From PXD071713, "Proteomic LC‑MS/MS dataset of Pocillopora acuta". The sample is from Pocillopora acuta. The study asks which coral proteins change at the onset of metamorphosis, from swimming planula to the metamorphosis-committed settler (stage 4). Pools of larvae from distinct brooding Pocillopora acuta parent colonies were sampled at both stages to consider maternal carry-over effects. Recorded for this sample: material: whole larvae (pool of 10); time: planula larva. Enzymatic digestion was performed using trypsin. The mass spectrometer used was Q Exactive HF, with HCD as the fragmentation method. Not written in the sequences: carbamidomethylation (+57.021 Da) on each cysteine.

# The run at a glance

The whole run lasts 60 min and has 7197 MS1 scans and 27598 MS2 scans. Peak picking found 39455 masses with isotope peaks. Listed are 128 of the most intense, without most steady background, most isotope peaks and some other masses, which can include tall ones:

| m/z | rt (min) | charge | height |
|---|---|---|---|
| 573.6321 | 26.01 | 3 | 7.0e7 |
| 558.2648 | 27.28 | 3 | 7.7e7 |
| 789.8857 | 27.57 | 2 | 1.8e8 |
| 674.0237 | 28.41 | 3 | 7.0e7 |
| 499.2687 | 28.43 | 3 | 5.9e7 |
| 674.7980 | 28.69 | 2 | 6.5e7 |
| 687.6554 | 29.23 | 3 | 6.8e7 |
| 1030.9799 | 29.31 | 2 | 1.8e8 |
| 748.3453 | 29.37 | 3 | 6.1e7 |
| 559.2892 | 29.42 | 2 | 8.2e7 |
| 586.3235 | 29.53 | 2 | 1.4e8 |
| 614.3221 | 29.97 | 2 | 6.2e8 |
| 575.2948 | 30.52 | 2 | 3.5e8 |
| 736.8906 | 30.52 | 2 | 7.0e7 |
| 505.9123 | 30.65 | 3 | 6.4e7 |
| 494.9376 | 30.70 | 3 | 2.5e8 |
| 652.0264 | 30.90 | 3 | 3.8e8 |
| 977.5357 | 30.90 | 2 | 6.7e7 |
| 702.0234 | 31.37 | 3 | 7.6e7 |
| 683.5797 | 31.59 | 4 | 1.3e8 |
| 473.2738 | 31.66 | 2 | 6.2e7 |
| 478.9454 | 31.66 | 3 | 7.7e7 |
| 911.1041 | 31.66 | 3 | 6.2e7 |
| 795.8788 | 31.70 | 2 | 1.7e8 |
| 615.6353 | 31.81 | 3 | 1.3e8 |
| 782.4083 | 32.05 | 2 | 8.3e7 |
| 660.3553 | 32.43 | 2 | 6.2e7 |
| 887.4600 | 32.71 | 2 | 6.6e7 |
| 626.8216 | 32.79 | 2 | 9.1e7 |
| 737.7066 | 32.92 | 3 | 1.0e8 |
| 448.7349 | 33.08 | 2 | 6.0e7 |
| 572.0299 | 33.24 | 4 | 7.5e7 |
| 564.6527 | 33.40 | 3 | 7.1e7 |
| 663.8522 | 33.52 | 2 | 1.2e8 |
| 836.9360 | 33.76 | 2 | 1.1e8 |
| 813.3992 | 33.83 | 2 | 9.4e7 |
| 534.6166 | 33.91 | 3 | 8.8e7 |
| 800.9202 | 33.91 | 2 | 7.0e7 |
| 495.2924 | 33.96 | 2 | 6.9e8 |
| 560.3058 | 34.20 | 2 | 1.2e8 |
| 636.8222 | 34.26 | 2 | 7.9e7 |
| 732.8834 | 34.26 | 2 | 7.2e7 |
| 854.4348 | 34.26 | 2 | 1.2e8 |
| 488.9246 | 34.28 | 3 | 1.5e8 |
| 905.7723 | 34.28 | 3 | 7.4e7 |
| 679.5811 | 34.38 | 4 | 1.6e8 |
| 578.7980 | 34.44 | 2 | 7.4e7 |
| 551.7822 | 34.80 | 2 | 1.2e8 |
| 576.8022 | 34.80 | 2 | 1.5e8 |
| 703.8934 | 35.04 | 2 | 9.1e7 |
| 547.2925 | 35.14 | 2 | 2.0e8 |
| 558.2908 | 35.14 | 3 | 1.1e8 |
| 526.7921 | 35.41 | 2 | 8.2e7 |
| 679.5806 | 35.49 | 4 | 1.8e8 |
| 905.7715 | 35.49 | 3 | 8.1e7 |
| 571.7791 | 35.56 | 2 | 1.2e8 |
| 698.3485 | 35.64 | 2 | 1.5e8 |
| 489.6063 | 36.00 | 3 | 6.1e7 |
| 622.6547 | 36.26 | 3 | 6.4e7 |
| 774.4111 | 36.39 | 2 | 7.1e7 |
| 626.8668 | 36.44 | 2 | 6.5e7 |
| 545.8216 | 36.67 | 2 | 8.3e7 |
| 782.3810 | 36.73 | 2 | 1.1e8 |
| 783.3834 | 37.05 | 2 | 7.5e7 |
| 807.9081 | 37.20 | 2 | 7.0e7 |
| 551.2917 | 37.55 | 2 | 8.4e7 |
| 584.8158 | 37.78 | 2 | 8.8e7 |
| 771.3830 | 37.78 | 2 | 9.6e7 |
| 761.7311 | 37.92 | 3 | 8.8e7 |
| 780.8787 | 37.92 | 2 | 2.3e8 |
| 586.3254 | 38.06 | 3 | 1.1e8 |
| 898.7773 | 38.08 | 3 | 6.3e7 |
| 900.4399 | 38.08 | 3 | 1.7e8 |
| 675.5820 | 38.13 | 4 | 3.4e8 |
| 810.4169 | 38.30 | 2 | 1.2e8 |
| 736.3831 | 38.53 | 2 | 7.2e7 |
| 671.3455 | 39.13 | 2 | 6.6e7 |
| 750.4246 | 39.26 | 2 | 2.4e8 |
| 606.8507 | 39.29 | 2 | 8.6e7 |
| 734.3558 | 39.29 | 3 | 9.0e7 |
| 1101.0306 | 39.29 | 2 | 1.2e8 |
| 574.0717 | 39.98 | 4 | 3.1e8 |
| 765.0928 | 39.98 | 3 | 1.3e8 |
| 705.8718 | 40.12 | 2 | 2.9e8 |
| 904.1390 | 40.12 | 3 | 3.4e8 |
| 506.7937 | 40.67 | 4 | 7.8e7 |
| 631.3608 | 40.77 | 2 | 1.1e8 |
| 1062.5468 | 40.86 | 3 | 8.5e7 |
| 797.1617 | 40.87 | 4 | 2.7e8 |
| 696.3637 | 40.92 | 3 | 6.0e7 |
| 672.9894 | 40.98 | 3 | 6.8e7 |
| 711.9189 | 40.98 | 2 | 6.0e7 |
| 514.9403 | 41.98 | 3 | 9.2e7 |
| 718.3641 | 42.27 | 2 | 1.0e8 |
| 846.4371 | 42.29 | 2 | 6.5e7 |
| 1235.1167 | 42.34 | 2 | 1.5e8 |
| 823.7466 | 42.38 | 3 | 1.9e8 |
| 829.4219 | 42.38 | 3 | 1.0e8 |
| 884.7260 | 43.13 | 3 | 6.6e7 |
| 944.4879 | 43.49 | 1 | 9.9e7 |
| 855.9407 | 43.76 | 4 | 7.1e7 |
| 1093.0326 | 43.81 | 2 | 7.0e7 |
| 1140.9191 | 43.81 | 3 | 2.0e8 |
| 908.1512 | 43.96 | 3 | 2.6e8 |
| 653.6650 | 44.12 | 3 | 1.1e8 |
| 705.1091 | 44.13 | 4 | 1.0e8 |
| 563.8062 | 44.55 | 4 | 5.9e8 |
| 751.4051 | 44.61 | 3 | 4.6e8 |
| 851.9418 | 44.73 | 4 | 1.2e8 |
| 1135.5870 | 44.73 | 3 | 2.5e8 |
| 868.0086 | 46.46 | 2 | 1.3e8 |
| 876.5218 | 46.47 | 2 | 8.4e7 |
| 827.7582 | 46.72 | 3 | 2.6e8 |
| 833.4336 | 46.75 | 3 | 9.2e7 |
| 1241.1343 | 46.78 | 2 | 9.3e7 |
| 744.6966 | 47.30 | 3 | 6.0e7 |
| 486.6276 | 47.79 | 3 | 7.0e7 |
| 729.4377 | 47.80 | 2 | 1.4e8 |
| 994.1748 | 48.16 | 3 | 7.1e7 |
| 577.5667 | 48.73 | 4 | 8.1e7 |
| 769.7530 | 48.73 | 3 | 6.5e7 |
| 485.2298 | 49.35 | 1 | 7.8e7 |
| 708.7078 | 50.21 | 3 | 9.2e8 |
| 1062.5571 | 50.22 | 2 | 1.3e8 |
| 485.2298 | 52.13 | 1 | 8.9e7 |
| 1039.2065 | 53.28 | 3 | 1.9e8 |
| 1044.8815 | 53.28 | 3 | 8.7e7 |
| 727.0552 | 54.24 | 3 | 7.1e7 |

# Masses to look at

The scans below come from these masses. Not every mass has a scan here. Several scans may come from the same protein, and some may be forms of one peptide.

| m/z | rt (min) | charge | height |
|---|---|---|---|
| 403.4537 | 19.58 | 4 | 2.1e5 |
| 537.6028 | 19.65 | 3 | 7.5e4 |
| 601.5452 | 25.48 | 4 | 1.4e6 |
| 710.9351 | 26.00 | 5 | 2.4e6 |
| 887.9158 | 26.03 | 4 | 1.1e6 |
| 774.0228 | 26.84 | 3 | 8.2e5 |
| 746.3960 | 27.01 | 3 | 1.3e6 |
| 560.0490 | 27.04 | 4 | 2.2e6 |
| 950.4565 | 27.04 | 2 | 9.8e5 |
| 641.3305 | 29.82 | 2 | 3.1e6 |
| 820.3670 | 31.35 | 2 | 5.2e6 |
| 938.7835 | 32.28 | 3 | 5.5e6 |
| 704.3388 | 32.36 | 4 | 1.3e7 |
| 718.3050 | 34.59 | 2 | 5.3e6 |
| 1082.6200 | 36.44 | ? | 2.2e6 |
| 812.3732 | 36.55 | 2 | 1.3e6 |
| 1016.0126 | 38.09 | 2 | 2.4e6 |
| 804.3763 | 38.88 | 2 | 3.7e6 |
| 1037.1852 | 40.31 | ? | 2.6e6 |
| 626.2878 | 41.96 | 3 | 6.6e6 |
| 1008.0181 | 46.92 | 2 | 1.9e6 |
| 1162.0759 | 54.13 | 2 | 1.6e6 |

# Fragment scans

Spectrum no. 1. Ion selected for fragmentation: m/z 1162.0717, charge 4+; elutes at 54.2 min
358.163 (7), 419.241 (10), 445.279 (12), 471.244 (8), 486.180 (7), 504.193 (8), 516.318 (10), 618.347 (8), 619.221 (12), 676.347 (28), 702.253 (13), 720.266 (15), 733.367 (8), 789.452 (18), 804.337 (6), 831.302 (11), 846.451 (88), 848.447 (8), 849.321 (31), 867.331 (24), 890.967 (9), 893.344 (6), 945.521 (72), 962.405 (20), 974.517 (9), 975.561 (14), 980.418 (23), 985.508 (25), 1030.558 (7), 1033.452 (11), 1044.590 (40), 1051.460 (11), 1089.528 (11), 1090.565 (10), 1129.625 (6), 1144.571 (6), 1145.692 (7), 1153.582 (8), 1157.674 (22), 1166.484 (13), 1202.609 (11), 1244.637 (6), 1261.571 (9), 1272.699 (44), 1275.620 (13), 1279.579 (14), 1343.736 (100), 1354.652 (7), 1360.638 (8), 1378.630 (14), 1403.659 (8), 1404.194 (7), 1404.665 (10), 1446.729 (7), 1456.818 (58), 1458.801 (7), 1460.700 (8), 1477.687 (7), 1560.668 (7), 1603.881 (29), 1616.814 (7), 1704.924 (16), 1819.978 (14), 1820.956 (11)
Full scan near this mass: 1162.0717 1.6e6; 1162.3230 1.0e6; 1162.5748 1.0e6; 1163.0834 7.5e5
Assigned peaks:
618.347  y5
733.367  y6 +D
846.451  y7 +L
974.517  y8 +Q
1089.528  y9 +D
1275.620  y10 +W
1403.659  y11 +Q
471.244  b4
1404.665  y11 M+1
Candidate peptides:
- ILEDLGAQMEEALILDNKYTEHSTVDLAQQWDQLDQLAMR selected as M+1, probability 0.50
- other, probability 0.50
From: Spectrin alpha chain (PMEA_00020439, A0AAU9XBG0, Pocillopora meandrina), if the peptide is right

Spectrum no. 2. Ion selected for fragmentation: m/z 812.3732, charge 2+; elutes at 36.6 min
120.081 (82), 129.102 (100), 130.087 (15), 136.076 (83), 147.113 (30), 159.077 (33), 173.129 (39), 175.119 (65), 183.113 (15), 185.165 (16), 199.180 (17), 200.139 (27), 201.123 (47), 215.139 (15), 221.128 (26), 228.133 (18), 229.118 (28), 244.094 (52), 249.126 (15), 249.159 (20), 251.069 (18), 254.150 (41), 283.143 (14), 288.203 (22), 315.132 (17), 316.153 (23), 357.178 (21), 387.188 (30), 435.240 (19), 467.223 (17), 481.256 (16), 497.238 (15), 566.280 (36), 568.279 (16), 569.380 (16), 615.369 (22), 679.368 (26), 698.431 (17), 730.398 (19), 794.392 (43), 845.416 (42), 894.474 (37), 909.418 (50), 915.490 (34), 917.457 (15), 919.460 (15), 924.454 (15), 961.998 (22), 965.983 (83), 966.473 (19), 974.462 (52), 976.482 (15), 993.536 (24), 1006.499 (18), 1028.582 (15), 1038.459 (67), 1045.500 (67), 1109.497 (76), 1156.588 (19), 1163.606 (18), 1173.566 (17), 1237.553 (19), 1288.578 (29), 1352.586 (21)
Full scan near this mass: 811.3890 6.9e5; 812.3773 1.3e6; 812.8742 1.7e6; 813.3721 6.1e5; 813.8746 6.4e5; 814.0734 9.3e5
Assigned peaks:
175.119  y1 +R
288.203  y2 +L
435.240  y3 +M(+15.99)
566.280  y4 +M
679.368  y5 +I
794.392  y6 +D
909.418  y7 +D
1038.459  y8 +E
1109.497  y9 +A
1237.553  y10 +Q
1352.586  y11 +D
159.077  b2 +AS
387.188  b4 +LD
615.369  y5-CH4SO
730.398  y6-CH4SO
845.416  y7-CH4SO
974.462  y8-CH4SO
1045.500  y9-CH4SO
1173.566  y10-CH4SO
1288.578  y11-CH4SO
254.150  b3-H2O
497.238  b5-H2O
568.279  b6-H2O
315.132  int. DQA
316.153  int. SLD
357.178  int. LDQ
Candidate peptides:
- ASLDQAEDDIMM(+15.99)LR, probability 0.90
- ASLDQAEDDIM(+15.99)MLR, probability 0.05
Too few site-determining ions to place the modification firmly.
From: Spectrin alpha chain (PMEA_00020439, A0AAU9XBG0, Pocillopora meandrina)

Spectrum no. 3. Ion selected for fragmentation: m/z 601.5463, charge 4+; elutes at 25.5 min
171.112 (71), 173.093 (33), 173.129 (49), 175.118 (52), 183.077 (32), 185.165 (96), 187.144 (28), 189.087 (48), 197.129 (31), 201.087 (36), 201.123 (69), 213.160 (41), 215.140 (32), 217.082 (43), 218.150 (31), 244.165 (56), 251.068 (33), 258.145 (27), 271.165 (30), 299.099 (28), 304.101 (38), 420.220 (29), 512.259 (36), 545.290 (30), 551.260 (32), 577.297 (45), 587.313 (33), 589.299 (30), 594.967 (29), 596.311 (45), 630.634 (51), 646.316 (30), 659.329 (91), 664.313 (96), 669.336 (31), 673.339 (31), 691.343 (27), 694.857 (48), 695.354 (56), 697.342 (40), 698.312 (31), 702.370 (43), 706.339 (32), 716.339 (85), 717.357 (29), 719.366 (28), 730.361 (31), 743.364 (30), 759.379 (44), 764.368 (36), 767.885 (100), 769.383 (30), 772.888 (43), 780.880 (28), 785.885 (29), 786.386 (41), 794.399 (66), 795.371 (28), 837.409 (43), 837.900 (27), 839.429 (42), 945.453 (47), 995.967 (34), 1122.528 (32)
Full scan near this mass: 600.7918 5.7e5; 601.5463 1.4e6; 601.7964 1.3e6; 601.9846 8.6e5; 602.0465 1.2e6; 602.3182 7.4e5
Assigned peaks:
702.370  y6
839.429  y7 +H
420.220  y7++
716.339  y12++
772.888  y13++ +I
837.409  y14++ +E
945.453  y16++ +SE
630.634  y16+++
995.967  y17++ +T
664.313  y17+++
697.342  y18+++ +V
201.087  b2 +EA
730.361  b7
258.145  y2-NH3
764.368  y13-NH3++
183.077  b2-H2O
173.093  a2
Candidate peptides:
- EAIVTSEEIGKDYEHVEAQQK, probability 0.90
From: Spectrin alpha chain (PMEA_00020439, A0AAU9XBG0, Pocillopora meandrina)

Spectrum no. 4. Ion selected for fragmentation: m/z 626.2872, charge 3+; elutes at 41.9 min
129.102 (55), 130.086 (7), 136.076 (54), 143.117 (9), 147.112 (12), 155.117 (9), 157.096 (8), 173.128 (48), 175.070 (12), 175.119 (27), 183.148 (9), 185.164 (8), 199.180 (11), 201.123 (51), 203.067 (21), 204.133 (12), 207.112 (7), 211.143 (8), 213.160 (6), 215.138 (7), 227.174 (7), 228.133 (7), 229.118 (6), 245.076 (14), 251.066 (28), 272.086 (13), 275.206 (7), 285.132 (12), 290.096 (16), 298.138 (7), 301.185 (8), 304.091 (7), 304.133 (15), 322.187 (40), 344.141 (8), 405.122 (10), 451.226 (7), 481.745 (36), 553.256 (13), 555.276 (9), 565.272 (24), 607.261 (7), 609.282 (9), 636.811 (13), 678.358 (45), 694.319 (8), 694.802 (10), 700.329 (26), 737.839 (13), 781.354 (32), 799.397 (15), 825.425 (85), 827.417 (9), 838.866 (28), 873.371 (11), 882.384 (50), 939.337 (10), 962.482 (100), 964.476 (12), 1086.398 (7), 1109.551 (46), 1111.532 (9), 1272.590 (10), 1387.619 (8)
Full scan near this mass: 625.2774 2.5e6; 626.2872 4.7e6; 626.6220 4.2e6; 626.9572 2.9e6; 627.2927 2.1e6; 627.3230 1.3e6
Assigned peaks:
175.119  y1 +R
322.187  y2 +F
451.226  y3 +E
565.272  y4 +N
678.358  y5 +L
825.425  y6 +F
962.482  y7 +H
481.745  y7++
1109.551  y8 +F
555.276  y8++
636.811  y9++ +Y
694.319  y10++ +D
737.839  y11++ +S
781.354  y12++ +S
838.866  y13++ +D
882.384  y14++ +S
201.123  b2 +LS
873.371  y14-H2O++
298.138  b3-H2O
173.128  a2
175.070  int. SS
203.067  int. SD
228.133  int. LN
272.086  int. SDS-H2O
285.132  int. FH
290.096  int. SDS
405.122  int. DSSD
136.076  immonium Y
Candidate peptides:
- LSDSSDYFHFLNEFR, probability 0.99
From: Spectrin alpha chain (PMEA_00020439, A0AAU9XBG0, Pocillopora meandrina)

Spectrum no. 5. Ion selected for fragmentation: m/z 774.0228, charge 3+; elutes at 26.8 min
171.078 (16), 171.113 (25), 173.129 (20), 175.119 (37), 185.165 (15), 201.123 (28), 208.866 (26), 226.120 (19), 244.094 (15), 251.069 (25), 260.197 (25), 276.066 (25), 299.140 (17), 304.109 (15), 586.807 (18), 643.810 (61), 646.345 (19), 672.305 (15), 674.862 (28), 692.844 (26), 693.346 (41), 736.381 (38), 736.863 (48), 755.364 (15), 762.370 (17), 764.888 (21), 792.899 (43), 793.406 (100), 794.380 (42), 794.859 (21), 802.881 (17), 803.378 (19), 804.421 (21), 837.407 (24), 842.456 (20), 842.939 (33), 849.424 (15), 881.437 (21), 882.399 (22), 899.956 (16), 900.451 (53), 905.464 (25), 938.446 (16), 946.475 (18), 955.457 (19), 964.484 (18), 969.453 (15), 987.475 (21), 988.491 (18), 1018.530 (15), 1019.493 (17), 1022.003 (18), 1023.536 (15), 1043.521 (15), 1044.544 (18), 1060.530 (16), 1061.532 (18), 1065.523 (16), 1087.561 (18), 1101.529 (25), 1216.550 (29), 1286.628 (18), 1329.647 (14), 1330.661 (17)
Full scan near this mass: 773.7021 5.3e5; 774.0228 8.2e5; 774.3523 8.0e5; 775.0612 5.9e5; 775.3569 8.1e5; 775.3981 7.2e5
Assigned peaks:
260.197  y2 +IK
646.345  y6
793.406  y7 +F
987.475  y9 +GH
1101.529  y10 +N
1216.550  y11 +D
1329.647  y12 +I
802.881  y14++ +QM(+15.99)
171.113  b2 +AV
803.378  y14++ M+1
1330.661  y12 M+1
Candidate peptides:
- AVCDNGVQM(+15.99)IDNGHFAADEIK, probability 0.90
From: Spectrin alpha chain (PMEA_00020439, A0AAU9XBG0, Pocillopora meandrina)

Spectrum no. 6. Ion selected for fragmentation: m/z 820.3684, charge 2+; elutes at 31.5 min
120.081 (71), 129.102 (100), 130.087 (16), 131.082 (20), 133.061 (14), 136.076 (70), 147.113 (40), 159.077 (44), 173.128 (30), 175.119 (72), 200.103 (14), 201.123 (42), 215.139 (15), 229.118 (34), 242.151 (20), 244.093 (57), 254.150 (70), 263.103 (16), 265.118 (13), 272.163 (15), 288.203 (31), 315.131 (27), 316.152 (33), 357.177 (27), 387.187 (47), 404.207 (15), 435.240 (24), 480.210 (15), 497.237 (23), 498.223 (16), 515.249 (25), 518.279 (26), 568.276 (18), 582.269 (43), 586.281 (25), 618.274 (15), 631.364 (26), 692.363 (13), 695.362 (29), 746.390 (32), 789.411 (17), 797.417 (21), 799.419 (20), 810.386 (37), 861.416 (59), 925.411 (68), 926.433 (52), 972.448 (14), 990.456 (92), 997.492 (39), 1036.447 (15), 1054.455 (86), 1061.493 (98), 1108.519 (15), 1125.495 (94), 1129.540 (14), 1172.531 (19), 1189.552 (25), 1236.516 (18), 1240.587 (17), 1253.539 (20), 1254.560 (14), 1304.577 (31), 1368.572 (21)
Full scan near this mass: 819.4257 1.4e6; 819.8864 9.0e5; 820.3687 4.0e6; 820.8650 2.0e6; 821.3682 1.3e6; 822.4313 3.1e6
Compared with scan 2, the neutral mass is about 15.99 Da heavier. The peaks in common include that scan's b2, b4, y1, y2 and y3. Moved by the same mass: scan 2's y4 to 582.269, y5 to 695.362, y6 to 810.386, y7 to 925.411, y8 to 1054.455.
Assigned peaks:
175.119  y1 +R
288.203  y2 +L
435.240  y3 +M(+15.99)
582.269  y4 +M(+15.99)
695.362  y5 +I
810.386  y6 +D
925.411  y7 +D
1054.455  y8 +E
1125.495  y9 +A
1253.539  y10 +Q
1368.572  y11 +D
159.077  b2 +AS
272.163  b3 +L
387.187  b4 +D
515.249  b5 +Q
586.281  b6 +A
518.279  y4-CH4SO
631.364  y5-CH4SO
746.390  y6-CH4SO
861.416  y7-CH4SO
990.456  y8-CH4SO
1036.447  y8-H2O
1061.493  y9-CH4SO
1189.552  y10-CH4SO
1236.516  y10-NH3
618.274  y10-H2O++
1304.577  y11-CH4SO
254.150  b3-H2O
497.237  b5-H2O
498.223  b5-NH3
568.276  b6-H2O
131.082  a2
315.131  int. DQA
316.152  int. SLD
357.177  int. LDQ
Candidate peptides:
- ASLDQAEDDIM(+15.99)M(+15.99)LR, probability 0.99
From: Spectrin alpha chain (PMEA_00020439, A0AAU9XBG0, Pocillopora meandrina)

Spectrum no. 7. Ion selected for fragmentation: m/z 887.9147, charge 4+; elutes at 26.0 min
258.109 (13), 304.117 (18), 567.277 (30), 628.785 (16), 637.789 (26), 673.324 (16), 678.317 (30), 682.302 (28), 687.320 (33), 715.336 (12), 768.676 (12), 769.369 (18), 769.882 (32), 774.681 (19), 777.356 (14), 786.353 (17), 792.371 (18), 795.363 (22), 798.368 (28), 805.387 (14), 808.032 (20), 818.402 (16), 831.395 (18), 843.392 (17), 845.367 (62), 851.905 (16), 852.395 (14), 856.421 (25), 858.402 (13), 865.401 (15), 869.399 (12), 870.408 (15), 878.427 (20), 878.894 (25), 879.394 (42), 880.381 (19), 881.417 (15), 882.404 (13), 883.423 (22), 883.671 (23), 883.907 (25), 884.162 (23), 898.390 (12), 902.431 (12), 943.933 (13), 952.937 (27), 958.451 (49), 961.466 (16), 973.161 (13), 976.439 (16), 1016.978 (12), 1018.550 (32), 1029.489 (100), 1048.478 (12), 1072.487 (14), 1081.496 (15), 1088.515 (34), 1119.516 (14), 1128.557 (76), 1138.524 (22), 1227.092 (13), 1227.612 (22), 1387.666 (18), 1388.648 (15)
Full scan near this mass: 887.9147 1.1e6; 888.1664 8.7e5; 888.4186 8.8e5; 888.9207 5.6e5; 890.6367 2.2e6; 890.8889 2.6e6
Assigned peaks:
567.277  y4
682.302  y5 +D
845.367  y6 +Y
958.451  y7 +L
1029.489  y8 +A
1128.557  y9 +V
1227.612  y10 +V
1387.666  y11 +C
1088.515  y18++
258.109  b2 +EQ
898.390  b7
637.789  b11++
687.320  b12++ +V
795.363  b14++ +TD
851.905  b15++ +I
952.937  b17++ +SD
1016.978  b18++ +K
678.317  b18+++
1081.496  b19++ +E
774.681  b20+++ +C
880.381  b7-H2O
1048.478  b9-H2O
1119.516  b10-H2O
628.785  b11-H2O++
786.353  b14-H2O++
843.392  b15-NH3++
943.933  b17-H2O++
1072.487  b19-H2O++
883.423  precursor-H2O++++
883.671  precursor-NH3++++
Candidate peptides:
- EQSQHCKPAAHVTDISDKECVVALYDYQEK, probability 0.99
From: Spectrin alpha chain (PMEA_00020439, A0AAU9XBG0, Pocillopora meandrina)

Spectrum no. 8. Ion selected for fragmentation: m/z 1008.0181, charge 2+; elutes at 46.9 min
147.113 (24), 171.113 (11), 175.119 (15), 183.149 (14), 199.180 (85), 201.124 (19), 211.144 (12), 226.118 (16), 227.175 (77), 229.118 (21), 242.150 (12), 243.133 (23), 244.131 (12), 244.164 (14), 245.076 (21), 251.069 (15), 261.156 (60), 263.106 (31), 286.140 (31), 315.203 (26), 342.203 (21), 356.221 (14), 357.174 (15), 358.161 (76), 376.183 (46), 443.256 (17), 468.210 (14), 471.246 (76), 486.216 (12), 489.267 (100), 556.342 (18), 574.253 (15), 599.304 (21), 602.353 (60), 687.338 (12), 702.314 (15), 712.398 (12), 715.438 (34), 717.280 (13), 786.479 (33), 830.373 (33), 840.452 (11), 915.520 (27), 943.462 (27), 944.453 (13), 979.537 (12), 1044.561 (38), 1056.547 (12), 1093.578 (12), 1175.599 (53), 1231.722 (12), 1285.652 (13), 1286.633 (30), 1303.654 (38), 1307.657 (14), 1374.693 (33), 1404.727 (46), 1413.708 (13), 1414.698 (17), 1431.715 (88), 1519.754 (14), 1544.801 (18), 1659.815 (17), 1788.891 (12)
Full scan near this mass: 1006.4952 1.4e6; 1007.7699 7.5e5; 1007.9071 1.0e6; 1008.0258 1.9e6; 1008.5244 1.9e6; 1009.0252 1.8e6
Assigned peaks:
147.113  y1 +K
261.156  y2 +N
376.183  y3 +D
489.267  y4 +L
602.353  y5 +I
715.438  y6 +L
786.479  y7 +A
915.520  y8 +E
1044.561  y9 +E
1175.599  y10 +M
1303.654  y11 +Q
1374.693  y12 +A
1431.715  y13 +G
1544.801  y14 +L
1659.815  y15 +D
1788.891  y16 +E
227.175  b2 +IL
356.221  b3 +E
471.246  b4 +D
712.398  b7 +LGA
840.452  b8 +Q
1413.708  b13
244.131  y2-NH3
1285.652  y11-H2O
1286.633  y11-NH3
1414.698  y13-NH3
199.180  a2
171.113  int. LG
201.124  int. DL-CO
229.118  int. DL
242.150  int. LGA
243.133  int. LE
245.076  int. ED
286.140  int. DLG
342.203  int. ILD
358.161  int. LED
Candidate peptides:
- ILEDLGAQMEEALILDNK, probability 0.99
From: Spectrin alpha chain (PMEA_00020439, A0AAU9XBG0, Pocillopora meandrina)

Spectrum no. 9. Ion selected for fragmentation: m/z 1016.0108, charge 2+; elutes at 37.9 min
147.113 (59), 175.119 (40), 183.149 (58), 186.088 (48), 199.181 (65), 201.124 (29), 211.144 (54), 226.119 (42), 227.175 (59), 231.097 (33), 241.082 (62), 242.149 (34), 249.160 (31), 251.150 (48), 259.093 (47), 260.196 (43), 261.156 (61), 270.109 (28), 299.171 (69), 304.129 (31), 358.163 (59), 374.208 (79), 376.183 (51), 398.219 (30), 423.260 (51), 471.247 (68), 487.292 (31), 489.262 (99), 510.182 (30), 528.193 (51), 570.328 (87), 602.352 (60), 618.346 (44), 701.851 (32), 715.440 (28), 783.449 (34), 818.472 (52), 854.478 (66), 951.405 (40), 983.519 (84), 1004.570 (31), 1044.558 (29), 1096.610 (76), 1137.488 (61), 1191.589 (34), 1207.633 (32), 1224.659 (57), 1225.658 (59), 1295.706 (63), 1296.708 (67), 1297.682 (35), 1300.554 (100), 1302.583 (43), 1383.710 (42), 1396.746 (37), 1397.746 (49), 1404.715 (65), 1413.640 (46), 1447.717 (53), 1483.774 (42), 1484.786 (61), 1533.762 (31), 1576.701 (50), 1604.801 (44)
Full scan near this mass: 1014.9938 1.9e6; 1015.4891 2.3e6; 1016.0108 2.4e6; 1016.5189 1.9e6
Relative to scan 8, the neutral mass is about 15.99 Da heavier. The peaks in common include that scan's b4, y1, y2, y3, y4, y5, y6 and y9. Shifted by that mass: scan 8's y10 to 1191.589, y13 to 1447.717.
Assigned peaks:
147.113  y1 +K
261.156  y2 +N
376.183  y3 +D
489.262  y4 +L
602.352  y5 +I
715.440  y6 +L
1044.558  y9 +EEA
1191.589  y10 +M(+15.99)
1447.717  y13 +GAQ
227.175  b2 +IL
471.247  b4 +ED
1383.710  y13-CH4SO
199.181  a2
242.149  int. LGA
358.163  int. LED
Candidate peptides:
- ILEDLGAQM(+15.99)EEALILDNK, probability 0.90
From: Spectrin alpha chain (PMEA_00020439, A0AAU9XBG0, Pocillopora meandrina)
Another precursor seems to contribute: NALQAEGDDLSVSLETLQK, 2+, precursor 1016.02. Ions: b2 186.088, b3 299.171, y5 618.346, y13 1404.715, y14 1533.762, y15 1604.801

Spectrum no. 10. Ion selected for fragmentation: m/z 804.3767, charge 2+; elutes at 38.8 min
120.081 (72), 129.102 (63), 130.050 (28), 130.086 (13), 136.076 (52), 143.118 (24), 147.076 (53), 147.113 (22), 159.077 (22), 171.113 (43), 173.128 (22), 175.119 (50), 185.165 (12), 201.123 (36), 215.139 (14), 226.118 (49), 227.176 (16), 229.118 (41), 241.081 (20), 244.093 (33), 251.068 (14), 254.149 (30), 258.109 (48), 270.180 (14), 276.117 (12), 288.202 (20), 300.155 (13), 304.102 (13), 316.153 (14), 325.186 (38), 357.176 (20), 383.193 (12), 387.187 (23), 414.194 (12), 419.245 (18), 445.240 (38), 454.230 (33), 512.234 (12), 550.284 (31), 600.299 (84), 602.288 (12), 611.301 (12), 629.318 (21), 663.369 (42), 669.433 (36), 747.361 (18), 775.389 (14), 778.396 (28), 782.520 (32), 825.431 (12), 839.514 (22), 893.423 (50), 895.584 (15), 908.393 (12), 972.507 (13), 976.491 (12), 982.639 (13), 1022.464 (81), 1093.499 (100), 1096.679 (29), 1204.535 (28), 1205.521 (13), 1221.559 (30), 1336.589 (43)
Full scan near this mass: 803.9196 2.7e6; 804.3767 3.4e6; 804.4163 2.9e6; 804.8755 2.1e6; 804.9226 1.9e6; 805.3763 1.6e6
Against scan 2, this peptide measures about 15.99 Da lighter. The peaks in common include scan 2's b2, b4, y1 and y2. Shifted by that mass: scan 2's y3 to 419.245, y4 to 550.284, y5 to 663.369, y6 to 778.396, y7 to 893.423.
Assigned peaks:
175.119  y1 +R
288.202  y2 +L
419.245  y3 +M
550.284  y4 +M
663.369  y5 +I
778.396  y6 +D
893.423  y7 +D
1022.464  y8 +E
1093.499  y9 +A
1221.559  y10 +Q
1336.589  y11 +D
159.077  b2 +AS
387.187  b4 +LD
1204.535  y10-NH3
254.149  b3-H2O
316.153  int. SLD
357.176  int. LDQ
Candidate peptides:
- ASLDQAEDDIMMLR, probability 0.99
From: Spectrin alpha chain (PMEA_00020439, A0AAU9XBG0, Pocillopora meandrina)

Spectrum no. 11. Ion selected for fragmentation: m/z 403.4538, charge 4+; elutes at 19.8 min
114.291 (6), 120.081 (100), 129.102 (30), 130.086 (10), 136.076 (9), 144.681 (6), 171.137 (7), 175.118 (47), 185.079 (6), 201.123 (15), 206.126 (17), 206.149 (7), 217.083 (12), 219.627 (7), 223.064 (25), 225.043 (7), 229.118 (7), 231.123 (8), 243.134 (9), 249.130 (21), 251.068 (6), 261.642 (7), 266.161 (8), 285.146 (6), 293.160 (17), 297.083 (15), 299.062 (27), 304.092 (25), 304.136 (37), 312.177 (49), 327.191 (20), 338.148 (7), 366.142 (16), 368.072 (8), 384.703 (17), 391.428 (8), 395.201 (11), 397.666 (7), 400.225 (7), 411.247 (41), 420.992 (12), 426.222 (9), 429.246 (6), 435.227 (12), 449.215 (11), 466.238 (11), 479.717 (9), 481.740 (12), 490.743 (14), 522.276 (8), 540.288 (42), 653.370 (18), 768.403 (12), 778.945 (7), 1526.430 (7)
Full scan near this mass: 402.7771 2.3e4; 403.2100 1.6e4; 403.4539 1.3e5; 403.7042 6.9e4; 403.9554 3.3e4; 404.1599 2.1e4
Assigned peaks:
175.118  y1 +R
312.177  y2 +H
411.247  y3 +V
206.126  y3++
540.288  y4 +E
653.370  y5 +L
327.191  y5++
768.403  y6 +D
384.703  y6++
435.227  y7++ +T
449.215  y11+++
266.161  b2 +KH
395.201  b3 +E
466.238  b4 +A
479.717  b8++
522.276  y4-H2O
261.642  y4-H2O++
426.222  y7-H2O++
490.743  y8-H2O++
249.130  b2-NH3
201.123  int. DL-CO
217.083  int. TD
229.118  int. DL
243.134  int. LE
338.148  int. HEA
120.081  immonium F
Candidate peptides:
- KHEAFETDLEVHR, probability 0.99
From: Spectrin alpha chain (PMEA_00020439, A0AAU9XBG0, Pocillopora meandrina)

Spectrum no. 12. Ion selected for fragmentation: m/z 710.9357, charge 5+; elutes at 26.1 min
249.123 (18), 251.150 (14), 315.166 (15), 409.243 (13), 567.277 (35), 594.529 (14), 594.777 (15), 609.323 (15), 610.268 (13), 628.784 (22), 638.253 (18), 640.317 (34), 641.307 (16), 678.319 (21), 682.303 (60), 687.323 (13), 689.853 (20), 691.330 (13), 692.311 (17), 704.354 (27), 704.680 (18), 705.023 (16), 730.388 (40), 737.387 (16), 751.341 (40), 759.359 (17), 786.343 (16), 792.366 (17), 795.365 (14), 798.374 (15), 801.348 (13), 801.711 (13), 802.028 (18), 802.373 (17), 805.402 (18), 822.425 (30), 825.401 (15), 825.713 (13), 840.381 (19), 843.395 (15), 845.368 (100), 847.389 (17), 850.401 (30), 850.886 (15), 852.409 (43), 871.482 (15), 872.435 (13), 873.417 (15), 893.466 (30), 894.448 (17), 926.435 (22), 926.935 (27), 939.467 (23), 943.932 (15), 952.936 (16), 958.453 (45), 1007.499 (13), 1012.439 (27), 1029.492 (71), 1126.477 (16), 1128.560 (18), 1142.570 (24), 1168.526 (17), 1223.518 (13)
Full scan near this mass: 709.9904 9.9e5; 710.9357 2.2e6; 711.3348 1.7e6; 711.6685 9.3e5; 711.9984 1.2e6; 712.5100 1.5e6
Assigned peaks:
567.277  y4
682.303  y5 +D
845.368  y6 +Y
958.453  y7 +L
1029.492  y8 +A
1128.560  y9 +V
687.323  b12++
795.365  b14++ +TD
952.936  b17++ +ISD
678.319  b18+++ +K
628.784  b11-H2O++
843.395  b15-NH3++
943.932  b17-H2O++
Candidate peptides:
- EQSQHCKPAAHVTDISDKECVVALYDYQEK selected as M+2, probability 0.90
From: Spectrin alpha chain (PMEA_00020439, A0AAU9XBG0, Pocillopora meandrina)

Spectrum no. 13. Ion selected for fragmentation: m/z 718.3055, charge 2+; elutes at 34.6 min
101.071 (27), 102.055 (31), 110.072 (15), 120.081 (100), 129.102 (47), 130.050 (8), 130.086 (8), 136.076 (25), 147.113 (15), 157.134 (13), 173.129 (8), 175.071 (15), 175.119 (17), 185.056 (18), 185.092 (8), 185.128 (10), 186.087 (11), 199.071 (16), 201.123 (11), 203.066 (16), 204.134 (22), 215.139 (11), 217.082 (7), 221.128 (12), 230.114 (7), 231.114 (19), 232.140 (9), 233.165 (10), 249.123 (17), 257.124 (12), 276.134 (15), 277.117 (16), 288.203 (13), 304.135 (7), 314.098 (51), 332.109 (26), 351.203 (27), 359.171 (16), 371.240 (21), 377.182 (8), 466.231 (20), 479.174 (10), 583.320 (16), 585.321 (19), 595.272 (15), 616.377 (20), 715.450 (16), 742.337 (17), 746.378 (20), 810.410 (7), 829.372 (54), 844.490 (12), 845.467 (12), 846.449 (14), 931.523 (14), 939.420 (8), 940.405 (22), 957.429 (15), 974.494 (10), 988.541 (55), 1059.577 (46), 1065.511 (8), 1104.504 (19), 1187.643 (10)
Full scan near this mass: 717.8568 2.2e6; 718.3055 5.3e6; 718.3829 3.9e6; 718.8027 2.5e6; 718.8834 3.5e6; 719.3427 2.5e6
Assigned peaks:
147.113  y1 +K
204.134  y2 +G
351.203  y3 +F
466.231  y4 +D
595.272  y5 +E
742.337  y6 +F
829.372  y7 +S
957.429  y8 +Q
1104.504  y9 +F
203.066  b2 +DS
332.109  b3 +E
479.174  b4 +F
129.102  y1-H2O
130.086  y1-NH3
939.420  y8-H2O
940.405  y8-NH3
185.056  b2-H2O
314.098  b3-H2O
175.071  a2
101.071  immonium Q
102.055  immonium E
120.081  immonium F
Candidate peptides:
- DSEFQSFEDFGK, probability 0.99
From: Spectrin alpha chain (PMEA_00020439, A0AAU9XBG0, Pocillopora meandrina)

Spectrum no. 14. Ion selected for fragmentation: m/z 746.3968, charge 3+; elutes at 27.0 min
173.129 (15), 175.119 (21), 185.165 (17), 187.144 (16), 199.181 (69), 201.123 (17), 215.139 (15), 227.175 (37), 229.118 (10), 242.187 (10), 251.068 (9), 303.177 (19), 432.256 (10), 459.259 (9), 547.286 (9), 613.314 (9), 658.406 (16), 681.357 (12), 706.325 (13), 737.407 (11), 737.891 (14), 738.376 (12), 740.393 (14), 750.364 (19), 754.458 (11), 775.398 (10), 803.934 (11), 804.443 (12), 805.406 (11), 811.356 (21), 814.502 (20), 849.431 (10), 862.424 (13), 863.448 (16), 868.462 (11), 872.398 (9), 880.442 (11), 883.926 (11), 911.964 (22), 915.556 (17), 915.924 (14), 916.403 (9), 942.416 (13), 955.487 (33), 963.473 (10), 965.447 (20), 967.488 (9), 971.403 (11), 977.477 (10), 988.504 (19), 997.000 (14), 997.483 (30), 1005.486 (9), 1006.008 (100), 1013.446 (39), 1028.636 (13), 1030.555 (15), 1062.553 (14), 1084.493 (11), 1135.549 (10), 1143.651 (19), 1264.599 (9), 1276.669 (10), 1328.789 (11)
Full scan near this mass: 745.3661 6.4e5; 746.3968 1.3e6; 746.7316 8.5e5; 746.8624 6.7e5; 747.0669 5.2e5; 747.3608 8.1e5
Assigned peaks:
658.406  y5
814.502  y7 +GV
1028.636  y9 +LT
1143.651  y10 +D
1328.789  y12 +GK
803.934  y14++ +DY
868.462  y15++ +E
911.964  y16++ +S
955.487  y17++ +S
1006.008  y18++ +T
1062.553  y19++ +L
227.175  b2 +LL
737.407  y13-H2O++
737.891  y13-NH3++
997.000  y18-H2O++
997.483  y18-NH3++
613.314  b6-H2O
199.181  a2
740.393  precursor-H2O+++
187.144  int. LT-CO
201.123  int. DL-CO
215.139  int. LT
229.118  int. DL
804.443  y14++ M+1
Candidate peptides:
- LLTSSEDYGKDLTGVQNLRK, probability 0.99
From: Spectrin alpha chain (PMEA_00020439, A0AAU9XBG0, Pocillopora meandrina)

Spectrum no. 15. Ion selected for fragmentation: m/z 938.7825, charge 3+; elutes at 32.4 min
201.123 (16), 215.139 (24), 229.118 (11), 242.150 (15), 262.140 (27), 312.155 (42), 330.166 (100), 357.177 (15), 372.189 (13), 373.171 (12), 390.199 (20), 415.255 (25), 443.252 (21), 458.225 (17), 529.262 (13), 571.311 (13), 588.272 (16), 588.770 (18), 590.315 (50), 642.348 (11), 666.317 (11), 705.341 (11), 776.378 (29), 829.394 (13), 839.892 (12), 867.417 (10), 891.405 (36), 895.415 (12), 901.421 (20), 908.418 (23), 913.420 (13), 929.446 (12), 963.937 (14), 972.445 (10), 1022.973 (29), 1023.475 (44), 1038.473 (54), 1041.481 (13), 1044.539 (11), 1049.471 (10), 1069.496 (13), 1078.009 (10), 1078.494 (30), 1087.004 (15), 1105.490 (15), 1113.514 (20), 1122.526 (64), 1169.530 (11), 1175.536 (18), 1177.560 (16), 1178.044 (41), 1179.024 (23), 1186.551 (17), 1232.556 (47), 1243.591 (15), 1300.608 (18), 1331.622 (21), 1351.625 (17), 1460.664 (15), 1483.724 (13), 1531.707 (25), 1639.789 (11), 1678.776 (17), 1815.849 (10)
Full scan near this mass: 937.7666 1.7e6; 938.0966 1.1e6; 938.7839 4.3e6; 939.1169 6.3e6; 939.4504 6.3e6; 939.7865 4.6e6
Assigned peaks:
262.140  y2 +DK
390.199  y3 +Q
590.315  y5 +SL
705.341  y6 +D
776.378  y7 +A
891.405  y8 +D
1038.473  y9 +F
1175.536  y10 +H
588.272  y10++
1232.556  y11 +G
1331.622  y12 +V
666.317  y12++
1460.664  y13 +E
1531.707  y14 +A
1678.776  y15 +F
839.892  y15++
1815.849  y16 +H
908.418  y16++
972.445  y17++ +Q
1022.973  y18++ +T
1087.004  y19++ +Q
1122.526  y20++ +A
1186.551  y21++ +Q
1300.608  y23++ +DL
215.139  b2 +IT
330.166  b3 +D
443.252  b4 +L
571.311  b5 +Q
642.348  b6 +A
1483.724  b13
372.189  y3-H2O
373.171  y3-NH3
963.937  y17-NH3++
1078.009  y19-H2O++
1078.494  y19-NH3++
1113.514  y20-H2O++
1178.044  y21-NH3++
312.155  b3-H2O
415.255  a4
201.123  int. SL
229.118  int. DL
242.150  int. LQ
357.177  int. DLQ
458.225  int. TDLQ
588.770  y10++ M+1
1023.475  y18++ M+1
Candidate peptides:
- ITDLQAQTQHFAEVGHFDADSLQDK, probability 0.99
From: Spectrin alpha chain (PMEA_00020439, A0AAU9XBG0, Pocillopora meandrina)

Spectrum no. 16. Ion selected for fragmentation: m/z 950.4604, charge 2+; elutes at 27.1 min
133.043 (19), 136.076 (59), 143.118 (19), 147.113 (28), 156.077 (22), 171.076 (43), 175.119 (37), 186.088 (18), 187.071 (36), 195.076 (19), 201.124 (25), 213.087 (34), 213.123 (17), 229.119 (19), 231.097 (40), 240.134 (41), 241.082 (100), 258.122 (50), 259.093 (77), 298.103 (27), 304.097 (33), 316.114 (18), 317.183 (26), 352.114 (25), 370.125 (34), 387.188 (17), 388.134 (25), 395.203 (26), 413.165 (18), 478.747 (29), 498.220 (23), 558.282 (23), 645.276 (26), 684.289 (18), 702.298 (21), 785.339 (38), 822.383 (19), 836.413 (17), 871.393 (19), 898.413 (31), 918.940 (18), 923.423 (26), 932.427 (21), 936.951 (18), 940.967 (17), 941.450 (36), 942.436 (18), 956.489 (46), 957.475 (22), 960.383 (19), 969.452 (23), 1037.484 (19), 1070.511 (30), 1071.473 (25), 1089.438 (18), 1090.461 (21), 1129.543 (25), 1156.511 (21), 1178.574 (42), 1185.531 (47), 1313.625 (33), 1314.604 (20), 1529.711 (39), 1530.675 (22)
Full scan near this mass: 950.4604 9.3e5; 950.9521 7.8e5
Assigned peaks:
175.119  y1 +R
395.203  y3 +YG
785.339  y7
898.413  y8 +L
969.452  y9 +A
1070.511  y10 +T
1185.531  y11 +D
1313.625  y12 +K
1529.711  y14 +SE
258.122  b2 +AW
558.282  b10++
941.450  precursor-H2O++
136.076  immonium Y
Candidate peptides:
- AWISEKDTALSTSDYGR, probability 0.99
From: Spectrin alpha chain (PMEA_00020439, A0AAU9XBG0, Pocillopora meandrina)

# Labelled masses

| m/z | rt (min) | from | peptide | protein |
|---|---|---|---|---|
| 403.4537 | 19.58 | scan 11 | KHEAFETDLEVHR | Spectrin alpha chain (A0AAU9XBG0) |
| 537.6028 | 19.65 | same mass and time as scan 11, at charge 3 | KHEAFETDLEVHR | Spectrin alpha chain (A0AAU9XBG0) |
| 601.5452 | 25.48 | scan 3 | EAIVTSEEIGKDYEHVEAQQK | Spectrin alpha chain (A0AAU9XBG0) |
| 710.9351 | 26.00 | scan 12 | EQSQHCKPAAHVTDISDKECVVALYDYQEK selected as M+2 | Spectrin alpha chain (A0AAU9XBG0) |
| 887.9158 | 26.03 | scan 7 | EQSQHCKPAAHVTDISDKECVVALYDYQEK | Spectrin alpha chain (A0AAU9XBG0) |
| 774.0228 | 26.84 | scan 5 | AVCDNGVQM(+15.99)IDNGHFAADEIK | Spectrin alpha chain (A0AAU9XBG0) |
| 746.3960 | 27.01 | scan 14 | LLTSSEDYGKDLTGVQNLRK | Spectrin alpha chain (A0AAU9XBG0) |
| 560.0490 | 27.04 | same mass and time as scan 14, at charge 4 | LLTSSEDYGKDLTGVQNLRK | Spectrin alpha chain (A0AAU9XBG0) |
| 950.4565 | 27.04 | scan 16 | AWISEKDTALSTSDYGR | Spectrin alpha chain (A0AAU9XBG0) |
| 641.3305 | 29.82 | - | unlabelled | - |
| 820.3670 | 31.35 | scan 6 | ASLDQAEDDIM(+15.99)M(+15.99)LR | Spectrin alpha chain (A0AAU9XBG0) |
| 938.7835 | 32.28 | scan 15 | ITDLQAQTQHFAEVGHFDADSLQDK | Spectrin alpha chain (A0AAU9XBG0) |
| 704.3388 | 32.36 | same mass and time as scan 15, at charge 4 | ITDLQAQTQHFAEVGHFDADSLQDK | Spectrin alpha chain (A0AAU9XBG0) |
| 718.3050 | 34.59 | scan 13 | DSEFQSFEDFGK | Spectrin alpha chain (A0AAU9XBG0) |
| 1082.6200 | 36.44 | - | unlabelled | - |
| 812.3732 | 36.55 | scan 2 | ASLDQAEDDIMM(+15.99)LR (site uncertain) | Spectrin alpha chain (A0AAU9XBG0) |
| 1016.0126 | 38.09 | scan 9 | ILEDLGAQM(+15.99)EEALILDNK | Spectrin alpha chain (A0AAU9XBG0) |
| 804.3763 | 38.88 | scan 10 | ASLDQAEDDIMMLR | Spectrin alpha chain (A0AAU9XBG0) |
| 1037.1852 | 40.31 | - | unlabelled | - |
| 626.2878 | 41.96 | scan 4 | LSDSSDYFHFLNEFR | Spectrin alpha chain (A0AAU9XBG0) |
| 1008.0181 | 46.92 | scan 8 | ILEDLGAQMEEALILDNK | Spectrin alpha chain (A0AAU9XBG0) |
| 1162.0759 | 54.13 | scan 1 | ILEDLGAQMEEALILDNKYTEHSTVDLAQQWDQLDQLAMR selected as M+1 (only a guess) | Spectrin alpha chain (A0AAU9XBG0), if the peptide is right |

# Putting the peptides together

- Scans 2, 3, 4, 5, 6, 7, 8, 9, 10, 11, 12, 13, 14, 15 and 16: 11 peptides of Spectrin alpha chain (PMEA_00020439, A0AAU9XBG0, Pocillopora meandrina). These scans cover residues 845-865, 954-983, 1094-1114, 1194-1210, 1282-1296, 1339-1350, 1661-1685, 1732-1751, 1858-1870, 2085-2098 and 2205-2222 of its 2415 residues. Scan 1 may belong here too.